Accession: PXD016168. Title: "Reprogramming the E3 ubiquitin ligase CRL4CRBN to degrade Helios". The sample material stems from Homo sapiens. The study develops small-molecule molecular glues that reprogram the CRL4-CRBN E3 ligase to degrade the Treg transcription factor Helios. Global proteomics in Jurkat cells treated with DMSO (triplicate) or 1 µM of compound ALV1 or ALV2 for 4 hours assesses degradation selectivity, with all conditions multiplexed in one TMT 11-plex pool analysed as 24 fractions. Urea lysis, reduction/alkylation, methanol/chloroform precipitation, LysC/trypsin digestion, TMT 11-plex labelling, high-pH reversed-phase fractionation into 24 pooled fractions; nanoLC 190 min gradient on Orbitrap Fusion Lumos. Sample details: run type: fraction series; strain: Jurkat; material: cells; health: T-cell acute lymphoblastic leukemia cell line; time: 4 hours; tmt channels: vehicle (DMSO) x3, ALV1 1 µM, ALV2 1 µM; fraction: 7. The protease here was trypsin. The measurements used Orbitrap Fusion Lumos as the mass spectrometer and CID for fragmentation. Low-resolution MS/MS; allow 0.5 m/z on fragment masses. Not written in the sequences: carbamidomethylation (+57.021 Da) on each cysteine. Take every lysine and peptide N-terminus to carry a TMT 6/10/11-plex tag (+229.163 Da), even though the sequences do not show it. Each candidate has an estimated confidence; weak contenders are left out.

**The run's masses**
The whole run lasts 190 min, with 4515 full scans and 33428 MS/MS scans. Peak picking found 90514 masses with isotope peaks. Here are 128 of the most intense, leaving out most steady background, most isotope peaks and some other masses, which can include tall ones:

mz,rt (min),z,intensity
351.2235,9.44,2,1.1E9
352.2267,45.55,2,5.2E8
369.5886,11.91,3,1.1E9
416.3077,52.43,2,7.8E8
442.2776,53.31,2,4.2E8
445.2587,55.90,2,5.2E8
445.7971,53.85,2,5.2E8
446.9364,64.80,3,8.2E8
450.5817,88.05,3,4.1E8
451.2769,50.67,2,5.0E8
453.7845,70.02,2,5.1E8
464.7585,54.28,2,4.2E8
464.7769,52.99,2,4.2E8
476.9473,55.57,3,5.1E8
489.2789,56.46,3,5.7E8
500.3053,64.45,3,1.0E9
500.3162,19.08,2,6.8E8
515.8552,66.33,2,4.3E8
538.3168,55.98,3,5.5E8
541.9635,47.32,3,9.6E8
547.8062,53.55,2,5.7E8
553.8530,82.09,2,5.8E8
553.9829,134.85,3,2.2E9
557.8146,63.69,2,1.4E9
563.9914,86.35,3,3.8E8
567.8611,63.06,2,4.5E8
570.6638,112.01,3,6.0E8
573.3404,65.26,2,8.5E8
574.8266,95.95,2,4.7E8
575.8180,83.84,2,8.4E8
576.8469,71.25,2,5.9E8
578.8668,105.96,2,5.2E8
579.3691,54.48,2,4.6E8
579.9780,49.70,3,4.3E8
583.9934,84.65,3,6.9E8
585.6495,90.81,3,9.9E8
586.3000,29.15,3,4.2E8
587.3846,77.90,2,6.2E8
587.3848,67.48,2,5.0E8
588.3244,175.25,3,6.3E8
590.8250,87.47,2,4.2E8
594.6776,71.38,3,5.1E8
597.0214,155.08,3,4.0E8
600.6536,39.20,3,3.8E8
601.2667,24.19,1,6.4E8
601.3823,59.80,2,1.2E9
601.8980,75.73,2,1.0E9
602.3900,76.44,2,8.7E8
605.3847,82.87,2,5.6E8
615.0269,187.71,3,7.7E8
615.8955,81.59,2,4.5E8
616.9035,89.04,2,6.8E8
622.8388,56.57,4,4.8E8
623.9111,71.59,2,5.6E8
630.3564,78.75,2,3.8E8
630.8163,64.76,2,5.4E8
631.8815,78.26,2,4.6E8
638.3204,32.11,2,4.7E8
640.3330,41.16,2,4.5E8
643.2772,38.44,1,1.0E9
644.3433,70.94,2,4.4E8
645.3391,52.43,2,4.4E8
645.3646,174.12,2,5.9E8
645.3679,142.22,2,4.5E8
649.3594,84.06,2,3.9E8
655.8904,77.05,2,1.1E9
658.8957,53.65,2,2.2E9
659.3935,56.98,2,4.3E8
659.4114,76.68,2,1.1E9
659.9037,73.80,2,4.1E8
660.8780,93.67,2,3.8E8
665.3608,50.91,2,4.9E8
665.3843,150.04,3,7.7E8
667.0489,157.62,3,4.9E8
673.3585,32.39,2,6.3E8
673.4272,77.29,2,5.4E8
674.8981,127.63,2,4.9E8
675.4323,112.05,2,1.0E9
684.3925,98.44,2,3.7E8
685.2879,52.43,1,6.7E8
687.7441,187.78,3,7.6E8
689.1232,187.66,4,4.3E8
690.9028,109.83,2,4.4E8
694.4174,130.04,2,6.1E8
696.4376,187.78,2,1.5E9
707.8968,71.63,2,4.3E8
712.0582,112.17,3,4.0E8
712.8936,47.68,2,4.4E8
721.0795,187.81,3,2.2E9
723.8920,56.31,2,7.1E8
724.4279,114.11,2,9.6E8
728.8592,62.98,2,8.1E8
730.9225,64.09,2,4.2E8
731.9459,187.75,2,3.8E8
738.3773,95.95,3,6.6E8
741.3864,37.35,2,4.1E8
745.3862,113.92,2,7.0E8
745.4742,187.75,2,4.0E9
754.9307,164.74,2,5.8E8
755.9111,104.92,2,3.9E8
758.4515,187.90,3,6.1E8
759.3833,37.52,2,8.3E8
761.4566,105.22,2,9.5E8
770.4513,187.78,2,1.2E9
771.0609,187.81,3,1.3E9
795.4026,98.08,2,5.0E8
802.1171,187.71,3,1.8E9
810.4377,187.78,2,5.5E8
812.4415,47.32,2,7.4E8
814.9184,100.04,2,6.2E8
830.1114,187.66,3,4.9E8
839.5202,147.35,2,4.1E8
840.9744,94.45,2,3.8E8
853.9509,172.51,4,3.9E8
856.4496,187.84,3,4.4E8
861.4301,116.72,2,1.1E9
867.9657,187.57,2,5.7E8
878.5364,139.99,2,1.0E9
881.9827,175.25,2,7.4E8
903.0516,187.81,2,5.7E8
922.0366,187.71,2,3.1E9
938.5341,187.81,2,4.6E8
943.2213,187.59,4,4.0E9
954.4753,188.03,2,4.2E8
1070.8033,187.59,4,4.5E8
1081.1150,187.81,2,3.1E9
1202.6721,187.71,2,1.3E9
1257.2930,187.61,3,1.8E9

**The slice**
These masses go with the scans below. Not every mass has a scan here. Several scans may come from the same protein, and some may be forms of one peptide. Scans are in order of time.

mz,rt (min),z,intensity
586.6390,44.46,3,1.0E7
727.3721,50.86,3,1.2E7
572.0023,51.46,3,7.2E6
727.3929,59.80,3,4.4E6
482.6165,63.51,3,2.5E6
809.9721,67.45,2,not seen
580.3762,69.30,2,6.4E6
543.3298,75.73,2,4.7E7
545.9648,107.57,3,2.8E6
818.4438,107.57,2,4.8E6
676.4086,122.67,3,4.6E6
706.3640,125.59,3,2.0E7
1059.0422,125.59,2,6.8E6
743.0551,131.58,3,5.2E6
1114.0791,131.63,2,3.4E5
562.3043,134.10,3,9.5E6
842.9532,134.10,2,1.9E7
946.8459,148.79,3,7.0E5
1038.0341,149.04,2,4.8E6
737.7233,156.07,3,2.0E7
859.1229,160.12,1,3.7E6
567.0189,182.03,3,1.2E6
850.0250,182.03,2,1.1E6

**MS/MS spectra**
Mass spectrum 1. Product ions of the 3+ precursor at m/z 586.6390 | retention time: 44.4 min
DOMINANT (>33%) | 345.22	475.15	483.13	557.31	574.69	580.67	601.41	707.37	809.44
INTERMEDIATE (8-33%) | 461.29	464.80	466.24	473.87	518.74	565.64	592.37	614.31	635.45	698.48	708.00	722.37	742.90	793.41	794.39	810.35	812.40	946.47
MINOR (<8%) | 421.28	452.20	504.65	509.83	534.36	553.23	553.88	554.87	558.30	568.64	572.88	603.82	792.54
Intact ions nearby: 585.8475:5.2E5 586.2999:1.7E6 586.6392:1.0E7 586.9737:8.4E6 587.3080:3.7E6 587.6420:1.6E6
Annotated peaks: [(421.28, "y3"), (534.36, "y4"), (635.45, "y5"), (722.37, "y6"), (809.44, "y7"), (946.47, "y8"), (473.87, "y8^2+"), (572.88, "y10^2+"), (601.41, "y11^2+"), (707.37, "y13^2+"), (345.22, "b1"), (557.31, "b3"), (614.31, "b4"), (812.40, "b6"), (475.15, "b7^2+"), (518.74, "b8^2+"), (742.90, "b12^2+"), (792.54, "b13^2+"), (464.80, "y8-H2O^2+"), (592.37, "y11-H2O^2+"), (698.48, "y13-H2O^2+"), (794.39, "b6-H2O"), (509.83, "b8-H2O^2+"), (553.23, "b9-H2O^2+"), (603.82, "b10-H2O^2+"), (466.24, "b7-H2O^2+ or y13-H2O^3+"), (580.67, "prec-H2O^3+"), (558.30, "b3 13C"), (810.35, "y7 13C")]
Candidate: DPN[+0.9840]GPTHSSTLFVR
Confidence in the match: 98%

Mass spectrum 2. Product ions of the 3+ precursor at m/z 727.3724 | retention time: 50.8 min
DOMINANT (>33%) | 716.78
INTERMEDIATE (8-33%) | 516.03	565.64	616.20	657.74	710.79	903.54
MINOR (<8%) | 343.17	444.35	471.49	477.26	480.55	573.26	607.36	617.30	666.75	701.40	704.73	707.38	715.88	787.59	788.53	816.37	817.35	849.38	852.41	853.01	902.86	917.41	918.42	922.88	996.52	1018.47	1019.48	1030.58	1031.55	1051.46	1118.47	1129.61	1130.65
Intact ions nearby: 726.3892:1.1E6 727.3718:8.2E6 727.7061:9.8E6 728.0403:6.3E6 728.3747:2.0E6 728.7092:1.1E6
Annotated peaks: no ion series assigned
Candidate: none found

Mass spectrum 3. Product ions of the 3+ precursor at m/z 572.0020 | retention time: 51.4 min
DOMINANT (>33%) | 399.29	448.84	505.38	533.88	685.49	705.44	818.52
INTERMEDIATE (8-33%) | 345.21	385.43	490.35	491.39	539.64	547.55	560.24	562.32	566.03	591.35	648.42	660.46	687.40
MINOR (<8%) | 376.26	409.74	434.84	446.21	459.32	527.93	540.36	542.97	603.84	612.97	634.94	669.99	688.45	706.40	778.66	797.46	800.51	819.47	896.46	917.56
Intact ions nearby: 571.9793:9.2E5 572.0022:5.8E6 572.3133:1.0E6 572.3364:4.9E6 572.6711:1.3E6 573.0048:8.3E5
Annotated peaks: [(376.26, "y1"), (490.35, "y2"), (591.35, "y3"), (648.42, "y4"), (705.44, "y5"), (818.52, "y6"), (409.74, "y6^2+"), (917.56, "y7"), (459.32, "y7^2+"), (527.93, "y8^2+"), (634.94, "y10^2+"), (446.21, "b2"), (660.46, "b4"), (797.46, "b5"), (399.29, "b5^2+"), (896.46, "b6"), (448.84, "b6^2+"), (505.38, "b7^2+"), (533.88, "b8^2+"), (562.32, "b9^2+"), (612.97, "b10^2+"), (669.99, "b11^2+"), (687.40, "y5-H2O"), (800.51, "y6-H2O"), (603.84, "b10-H2O^2+"), (566.03, "prec-H2O^3+"), (706.40, "y5 13C"), (819.47, "y6 13C")]
Candidate: TDTLHVIGGTNK
Confidence in the match: 99%

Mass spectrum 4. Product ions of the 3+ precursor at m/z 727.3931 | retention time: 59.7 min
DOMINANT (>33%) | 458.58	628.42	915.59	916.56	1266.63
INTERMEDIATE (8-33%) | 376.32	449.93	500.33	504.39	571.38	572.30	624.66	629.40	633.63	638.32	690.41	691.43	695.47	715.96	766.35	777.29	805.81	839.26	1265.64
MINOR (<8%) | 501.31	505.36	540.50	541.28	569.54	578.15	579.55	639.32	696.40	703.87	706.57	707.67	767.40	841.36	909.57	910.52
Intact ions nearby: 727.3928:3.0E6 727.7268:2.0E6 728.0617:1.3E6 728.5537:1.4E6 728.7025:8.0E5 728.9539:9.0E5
Annotated peaks: [(376.32, "y1"), (504.39, "y2"), (690.41, "y3"), (915.59, "y5"), (458.58, "y5^2+"), (579.55, "y8^2+"), (777.29, "y13^2+"), (805.81, "y14^2+"), (500.33, "b4"), (571.38, "b5"), (628.42, "b6"), (909.57, "b9"), (569.54, "b13^2+"), (1265.64, "b14"), (633.63, "b14^2+"), (839.26, "b17^2+"), (624.66, "b14-H2O^2+"), (501.31, "b4 13C"), (505.36, "y2 13C"), (572.30, "b5 13C"), (629.40, "b6 13C"), (910.52, "b9 13C")]
Candidate: GGGVAGPPSGGGGQPQWQK
Confidence in the match: 99%

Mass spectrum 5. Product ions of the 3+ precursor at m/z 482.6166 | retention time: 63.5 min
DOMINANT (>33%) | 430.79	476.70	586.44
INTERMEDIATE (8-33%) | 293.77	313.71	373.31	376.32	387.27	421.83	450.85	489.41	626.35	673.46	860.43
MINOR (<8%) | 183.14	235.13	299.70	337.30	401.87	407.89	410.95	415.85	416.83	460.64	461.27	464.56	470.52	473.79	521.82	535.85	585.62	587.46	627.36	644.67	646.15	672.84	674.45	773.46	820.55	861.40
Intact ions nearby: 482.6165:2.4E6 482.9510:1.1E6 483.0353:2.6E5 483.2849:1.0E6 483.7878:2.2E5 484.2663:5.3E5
Annotated peaks: [(376.32, "y1"), (489.41, "y2"), (586.44, "y3"), (293.77, "y3^2+"), (673.46, "y4"), (337.30, "y4^2+"), (820.55, "y5"), (373.31, "y7^3+"), (626.35, "b3"), (313.71, "b3^2+"), (773.46, "b4"), (387.27, "b4^2+"), (860.43, "b5"), (430.79, "b5^2+"), (535.85, "b7^2+"), (401.87, "y5-H2O^2+"), (421.83, "b5-H2O^2+"), (461.27, "a2"), (476.70, "prec-H2O^3+"), (587.46, "y3 13C"), (627.36, "b3 13C"), (674.45, "y4 13C"), (861.40, "b5 13C")]
Candidate: VCHFSPLK
Confidence in the match: 99%

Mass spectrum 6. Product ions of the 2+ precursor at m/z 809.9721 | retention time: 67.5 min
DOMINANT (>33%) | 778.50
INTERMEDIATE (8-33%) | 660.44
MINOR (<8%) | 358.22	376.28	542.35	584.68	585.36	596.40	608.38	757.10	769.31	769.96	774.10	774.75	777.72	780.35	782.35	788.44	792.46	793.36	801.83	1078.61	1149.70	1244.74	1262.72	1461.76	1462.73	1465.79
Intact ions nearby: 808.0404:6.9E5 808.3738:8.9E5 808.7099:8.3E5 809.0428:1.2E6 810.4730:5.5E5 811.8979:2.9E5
Annotated peaks: [(376.28, "y1"), (542.35, "b3"), (585.36, "y3-H2O"), (801.83, "prec-NH3^2+")]
Candidate: QLANM[+15.9949]VNNLK
Confidence in the match: 90%

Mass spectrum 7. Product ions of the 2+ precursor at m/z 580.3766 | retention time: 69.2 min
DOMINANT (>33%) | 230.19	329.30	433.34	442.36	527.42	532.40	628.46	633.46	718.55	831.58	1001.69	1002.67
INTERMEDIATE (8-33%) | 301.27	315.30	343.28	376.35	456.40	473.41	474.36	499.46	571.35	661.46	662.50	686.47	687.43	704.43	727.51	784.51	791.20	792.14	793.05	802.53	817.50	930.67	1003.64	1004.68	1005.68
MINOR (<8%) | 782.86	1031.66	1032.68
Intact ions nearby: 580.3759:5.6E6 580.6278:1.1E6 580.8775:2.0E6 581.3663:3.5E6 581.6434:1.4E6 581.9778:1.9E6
Annotated peaks: [(376.35, "y1"), (433.34, "y2"), (532.40, "y3"), (661.46, "y4"), (718.55, "y5"), (831.58, "y6"), (329.30, "b1"), (442.36, "b2"), (499.46, "b3"), (628.46, "b4"), (727.51, "b5"), (784.51, "b6"), (301.27, "a1"), (571.35, "prec-H2O^2+")]
Candidate: VLGEVGK
Confidence in the match: 99%

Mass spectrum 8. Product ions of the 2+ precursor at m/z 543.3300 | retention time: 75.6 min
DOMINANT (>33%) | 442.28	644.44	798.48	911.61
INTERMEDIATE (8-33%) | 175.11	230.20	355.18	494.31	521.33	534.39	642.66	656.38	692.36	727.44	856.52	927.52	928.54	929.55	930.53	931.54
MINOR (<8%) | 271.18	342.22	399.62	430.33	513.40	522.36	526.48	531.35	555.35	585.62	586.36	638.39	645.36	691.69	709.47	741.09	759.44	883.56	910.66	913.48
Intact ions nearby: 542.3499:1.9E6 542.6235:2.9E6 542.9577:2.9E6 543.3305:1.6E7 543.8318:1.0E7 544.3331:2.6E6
Annotated peaks: [(175.11, "y1"), (430.33, "y4"), (531.35, "y5"), (644.44, "y6"), (759.44, "y7"), (442.28, "b2"), (555.35, "b3"), (656.38, "b4"), (727.44, "b5"), (798.48, "b6"), (911.61, "b7"), (271.18, "y2-NH3"), (342.22, "y3-NH3"), (513.40, "y5-H2O"), (638.39, "b4-H2O"), (709.47, "b5-H2O"), (883.56, "a7"), (534.39, "prec-H2O^2+"), (645.36, "y6 13C")]
Candidate: PDLTAALR
Confidence in the match: 90%

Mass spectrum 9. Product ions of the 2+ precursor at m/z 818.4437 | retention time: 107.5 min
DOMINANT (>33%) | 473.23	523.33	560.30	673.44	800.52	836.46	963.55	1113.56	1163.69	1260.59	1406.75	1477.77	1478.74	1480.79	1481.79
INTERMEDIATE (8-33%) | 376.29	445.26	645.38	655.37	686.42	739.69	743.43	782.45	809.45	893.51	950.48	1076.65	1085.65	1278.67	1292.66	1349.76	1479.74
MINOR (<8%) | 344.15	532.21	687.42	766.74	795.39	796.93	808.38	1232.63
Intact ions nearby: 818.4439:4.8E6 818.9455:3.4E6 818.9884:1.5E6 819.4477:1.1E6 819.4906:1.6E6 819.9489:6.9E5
Annotated peaks: [(376.29, "y1"), (523.33, "y2"), (686.42, "y3"), (743.43, "y4"), (800.52, "y5"), (963.55, "y6"), (1076.65, "y7"), (1163.69, "y8"), (1292.66, "y9"), (1349.76, "y10"), (344.15, "b2"), (473.23, "b3"), (560.30, "b4"), (673.44, "b5"), (836.46, "b6"), (893.51, "b7"), (950.48, "b8"), (1113.56, "b9"), (1260.59, "b10"), (782.45, "y5-H2O"), (655.37, "b5-H2O"), (445.26, "a3"), (532.21, "a4"), (645.38, "a5"), (808.38, "a6"), (1085.65, "a9"), (1232.63, "a10"), (809.45, "prec-H2O^2+"), (687.42, "y3 13C")]
Candidate: GGESIYGGYFK
Confidence in the match: 99%

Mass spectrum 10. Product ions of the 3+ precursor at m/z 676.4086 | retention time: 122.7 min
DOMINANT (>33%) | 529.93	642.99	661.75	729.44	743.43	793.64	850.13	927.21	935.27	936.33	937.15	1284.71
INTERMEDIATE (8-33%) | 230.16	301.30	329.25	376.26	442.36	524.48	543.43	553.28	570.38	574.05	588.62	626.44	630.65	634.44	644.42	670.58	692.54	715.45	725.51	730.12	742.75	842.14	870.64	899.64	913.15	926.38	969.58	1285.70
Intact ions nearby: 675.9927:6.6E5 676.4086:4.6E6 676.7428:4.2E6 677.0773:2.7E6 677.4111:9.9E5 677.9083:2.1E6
Annotated peaks: [(570.38, "y5"), (529.93, "y7^2+"), (1284.71, "y9"), (642.99, "y9^2+"), (692.54, "y10^2+"), (742.75, "y11^2+"), (793.64, "y12^2+"), (850.13, "y13^2+"), (329.25, "b1"), (442.36, "b2"), (543.43, "b3"), (644.42, "b4"), (969.58, "b7"), (729.44, "b9^2+"), (842.14, "b11^2+"), (870.64, "b12^2+"), (927.21, "b13^2+"), (553.28, "y5-NH3"), (626.44, "b4-H2O"), (725.51, "b5-H2O"), (301.30, "a1"), (715.45, "a5"), (670.58, "prec-H2O^3+"), (1285.70, "y9 13C")]
Candidate: VLTTVPEMKPQGLR
Confidence in the match: 99%

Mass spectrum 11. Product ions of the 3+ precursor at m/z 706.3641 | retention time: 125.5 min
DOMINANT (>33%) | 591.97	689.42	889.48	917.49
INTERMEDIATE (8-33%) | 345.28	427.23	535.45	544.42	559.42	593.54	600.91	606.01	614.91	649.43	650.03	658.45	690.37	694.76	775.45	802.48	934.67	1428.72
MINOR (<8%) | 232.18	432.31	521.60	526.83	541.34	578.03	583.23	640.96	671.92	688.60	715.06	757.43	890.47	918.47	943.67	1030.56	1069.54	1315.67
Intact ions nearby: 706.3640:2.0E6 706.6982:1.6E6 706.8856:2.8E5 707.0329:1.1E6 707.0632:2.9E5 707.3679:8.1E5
Annotated peaks: [(232.18, "y2"), (345.28, "y3"), (432.31, "y4"), (689.42, "y6"), (802.48, "y7"), (917.49, "y8"), (1030.56, "y9"), (614.91, "y11^2+"), (671.92, "y12^2+"), (559.42, "b3"), (775.45, "b5"), (889.48, "b6"), (544.42, "b8^2+"), (600.91, "b9^2+"), (1315.67, "b10"), (658.45, "b10^2+"), (1428.72, "b11"), (715.06, "b11^2+"), (943.67, "b15^2+"), (606.01, "y11-H2O^2+"), (541.34, "b3-H2O"), (757.43, "b5-H2O"), (1069.54, "b8-H2O"), (535.45, "b8-H2O^2+"), (591.97, "b9-H2O^2+"), (649.43, "b10-H2O^2+"), (934.67, "b15-H2O^2+"), (690.37, "y6 13C"), (890.47, "b6 13C"), (918.47, "y8 13C")]
Candidate: ESISENPTLDLPCSIGR
Confidence in the match: 99%

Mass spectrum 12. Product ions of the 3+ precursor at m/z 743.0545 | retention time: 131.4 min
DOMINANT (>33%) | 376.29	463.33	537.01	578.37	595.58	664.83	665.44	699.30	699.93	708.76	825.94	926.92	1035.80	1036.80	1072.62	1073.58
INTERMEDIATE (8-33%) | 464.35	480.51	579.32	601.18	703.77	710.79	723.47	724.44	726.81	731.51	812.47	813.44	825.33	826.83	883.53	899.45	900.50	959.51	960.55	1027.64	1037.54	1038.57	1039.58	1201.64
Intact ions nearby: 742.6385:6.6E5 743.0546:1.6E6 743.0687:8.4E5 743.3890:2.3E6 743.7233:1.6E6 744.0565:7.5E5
Annotated peaks: [(376.29, "y1"), (463.33, "y2"), (578.37, "y3"), (812.47, "y5"), (899.45, "y6"), (1027.64, "y7"), (731.51, "b4"), (959.51, "b6"), (480.51, "b6^2+"), (1072.62, "b7"), (537.01, "b7^2+"), (601.18, "b8^2+"), (664.83, "b9^2+"), (708.76, "b10^2+"), (825.33, "b12^2+"), (926.92, "b14^2+"), (723.47, "y4-H2O"), (464.35, "y2 13C"), (579.32, "y3 13C"), (813.44, "y5 13C")]
Candidate: WM[+15.9949]APEVIQQSAYDSK
Confidence in the match: 98%

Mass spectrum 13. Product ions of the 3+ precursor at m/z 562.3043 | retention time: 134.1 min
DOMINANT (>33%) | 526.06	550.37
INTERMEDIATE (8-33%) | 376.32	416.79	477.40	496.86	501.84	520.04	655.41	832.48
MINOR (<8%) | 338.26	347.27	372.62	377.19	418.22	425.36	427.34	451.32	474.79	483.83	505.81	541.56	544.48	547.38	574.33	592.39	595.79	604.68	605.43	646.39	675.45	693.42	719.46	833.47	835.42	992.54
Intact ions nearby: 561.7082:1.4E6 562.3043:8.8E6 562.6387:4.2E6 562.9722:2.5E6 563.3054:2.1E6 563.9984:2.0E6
Annotated peaks: [(376.32, "y1"), (477.40, "y2"), (592.39, "y3"), (693.42, "y4"), (347.27, "y4^2+"), (427.34, "y5^2+"), (719.46, "b4"), (832.48, "b5"), (416.79, "b5^2+"), (992.54, "b6"), (496.86, "b6^2+"), (547.38, "b7^2+"), (655.41, "b9^2+"), (574.33, "y3-H2O"), (675.45, "y4-H2O"), (418.22, "y5-H2O^2+"), (377.19, "y1 13C"), (833.47, "b5 13C")]
Candidate: NIFDLCTDTK
Confidence in the match: 99%

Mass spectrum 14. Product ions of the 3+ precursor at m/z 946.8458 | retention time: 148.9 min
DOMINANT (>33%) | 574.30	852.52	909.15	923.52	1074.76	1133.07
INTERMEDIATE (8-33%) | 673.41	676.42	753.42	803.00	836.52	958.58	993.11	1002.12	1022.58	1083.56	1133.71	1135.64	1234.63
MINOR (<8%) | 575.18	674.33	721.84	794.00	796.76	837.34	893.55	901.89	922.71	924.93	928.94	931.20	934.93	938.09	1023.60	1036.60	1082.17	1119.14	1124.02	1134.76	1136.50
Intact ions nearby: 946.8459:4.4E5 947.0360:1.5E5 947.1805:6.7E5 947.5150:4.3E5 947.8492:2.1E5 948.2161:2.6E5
Annotated peaks: [(574.30, "y5"), (673.41, "y6"), (836.52, "y7"), (923.52, "y8"), (1022.58, "y9"), (1135.64, "y10"), (1234.63, "y11"), (1082.17, "y21^2+"), (676.42, "b4"), (753.42, "b13^2+"), (852.52, "b15^2+"), (909.15, "b16^2+"), (958.58, "b17^2+"), (1002.12, "b18^2+"), (1083.56, "b19^2+"), (1133.07, "b20^2+"), (794.00, "b14-H2O^2+"), (993.11, "b18-H2O^2+"), (803.00, "b14^2+ or y15-H2O^2+"), (575.18, "y5 13C"), (674.33, "y6 13C"), (837.34, "y7 13C"), (1023.60, "y9 13C"), (1136.50, "y10 13C")]
Candidate: VHPIPLESGGSSDVVLVSYVPSSQR
Confidence in the match: 90%

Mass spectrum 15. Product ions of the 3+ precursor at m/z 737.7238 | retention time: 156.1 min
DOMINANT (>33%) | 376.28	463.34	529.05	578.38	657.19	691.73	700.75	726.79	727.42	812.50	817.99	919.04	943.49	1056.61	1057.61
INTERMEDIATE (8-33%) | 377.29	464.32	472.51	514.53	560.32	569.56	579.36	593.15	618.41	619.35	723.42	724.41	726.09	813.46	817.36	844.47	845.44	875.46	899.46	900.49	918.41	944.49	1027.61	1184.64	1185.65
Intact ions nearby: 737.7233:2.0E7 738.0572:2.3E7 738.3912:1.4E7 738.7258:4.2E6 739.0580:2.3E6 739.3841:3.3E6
Relative to scan 12, the neutral mass is about 15.99 Da lighter. Shared peaks include scan 12's y1, y2, y3, y5, y6 and y7. Shifted by that mass, divided by the ion's charge: scan 12's b6 to 943.49, b6^2+ to 472.51, b7 to 1056.61, b7^2+ to 529.05, b8^2+ to 593.15.
Annotated peaks: [(376.28, "y1"), (463.34, "y2"), (578.38, "y3"), (812.50, "y5"), (899.46, "y6"), (1027.61, "y7"), (514.53, "y7^2+"), (618.41, "b3"), (844.47, "b5"), (943.49, "b6"), (472.51, "b6^2+"), (1056.61, "b7"), (529.05, "b7^2+"), (1184.64, "b8"), (593.15, "b8^2+"), (657.19, "b9^2+"), (700.75, "b10^2+"), (817.36, "b12^2+"), (918.41, "b14^2+"), (560.32, "y3-H2O"), (723.42, "y4-H2O"), (569.56, "y8-H2O^2+"), (377.29, "y1 13C"), (464.32, "y2 13C"), (579.36, "y3 13C"), (619.35, "b3 13C"), (813.46, "y5 13C"), (900.49, "y6 13C")]
Candidate: WMAPEVIQQSAYDSK
Confidence in the match: 99%

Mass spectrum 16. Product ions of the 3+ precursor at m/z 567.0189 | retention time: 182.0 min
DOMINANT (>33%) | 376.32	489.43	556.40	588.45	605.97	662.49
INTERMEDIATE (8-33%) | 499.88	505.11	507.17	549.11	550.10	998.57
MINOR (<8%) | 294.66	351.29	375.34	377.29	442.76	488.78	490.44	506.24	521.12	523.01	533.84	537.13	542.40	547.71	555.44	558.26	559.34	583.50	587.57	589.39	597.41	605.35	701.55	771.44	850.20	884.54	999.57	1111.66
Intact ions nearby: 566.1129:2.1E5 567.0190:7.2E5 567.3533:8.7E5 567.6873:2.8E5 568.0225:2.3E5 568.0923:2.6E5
Annotated peaks: [(376.32, "y1"), (489.43, "y2"), (588.45, "y3"), (701.55, "y4"), (771.44, "b5"), (884.54, "b6"), (442.76, "b6^2+"), (998.57, "b7"), (499.88, "b7^2+"), (1111.66, "b8"), (556.40, "b8^2+"), (605.97, "b9^2+"), (662.49, "b10^2+"), (490.44, "y2 13C"), (589.39, "y3 13C"), (999.57, "b7 13C")]
Candidate: LDTPDINIVLK
Confidence in the match: 99%

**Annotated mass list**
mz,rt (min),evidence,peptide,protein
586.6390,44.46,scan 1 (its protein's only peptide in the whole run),DPN[+0.9840]GPTHSSTLFVR,TERF2IP (rests on one peptide)
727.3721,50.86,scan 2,not assigned,-
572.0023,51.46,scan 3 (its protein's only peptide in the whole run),TDTLHVIGGTNK,WDR89 (rests on one peptide)
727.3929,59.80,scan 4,GGGVAGPPSGGGGQPQWQK,SH2B1
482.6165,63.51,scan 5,VCHFSPLK,PA2G4
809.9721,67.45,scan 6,QLANM[+15.9949]VNNLK,TRIM21
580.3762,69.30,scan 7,VLGEVGK,NKTR
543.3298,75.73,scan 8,PDLTAALR,-
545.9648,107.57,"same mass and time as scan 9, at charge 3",GGESIYGGYFK,NKTR
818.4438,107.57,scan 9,GGESIYGGYFK,NKTR
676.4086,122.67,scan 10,VLTTVPEMKPQGLR,NKTR
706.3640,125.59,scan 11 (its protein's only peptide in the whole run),ESISENPTLDLPCSIGR,MTF2 (rests on one peptide)
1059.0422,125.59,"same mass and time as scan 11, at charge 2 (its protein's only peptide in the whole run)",ESISENPTLDLPCSIGR,MTF2 (rests on one peptide)
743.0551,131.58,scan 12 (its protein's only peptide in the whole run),WM[+15.9949]APEVIQQSAYDSK,STK26 (rests on one peptide)
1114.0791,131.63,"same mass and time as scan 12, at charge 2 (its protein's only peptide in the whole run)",WM[+15.9949]APEVIQQSAYDSK,STK26 (rests on one peptide)
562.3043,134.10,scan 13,NIFDLCTDTK,DCAF1
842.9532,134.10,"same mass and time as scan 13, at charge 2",NIFDLCTDTK,DCAF1
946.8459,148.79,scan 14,VHPIPLESGGSSDVVLVSYVPSSQR,SH2B1
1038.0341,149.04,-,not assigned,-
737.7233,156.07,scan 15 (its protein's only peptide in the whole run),WMAPEVIQQSAYDSK,STK26 (rests on one peptide)
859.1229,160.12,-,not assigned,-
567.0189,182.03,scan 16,LDTPDINIVLK,NKTR
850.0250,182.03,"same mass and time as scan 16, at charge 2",LDTPDINIVLK,NKTR

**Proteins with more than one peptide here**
- Scans 4 and 14: 2 peptides of SH2B adapter protein 1 (SH2B1, Q9NRF2). These scans cover residues 271-289 and 606-630 of its 756 residues.
- Scans 7, 9, 10 and 16: 4 peptides of NK-tumor recognition protein (NKTR, P30414). These scans cover residues 85-95, 1153-1163, 1187-1193 and 1250-1263 of its 1462 residues.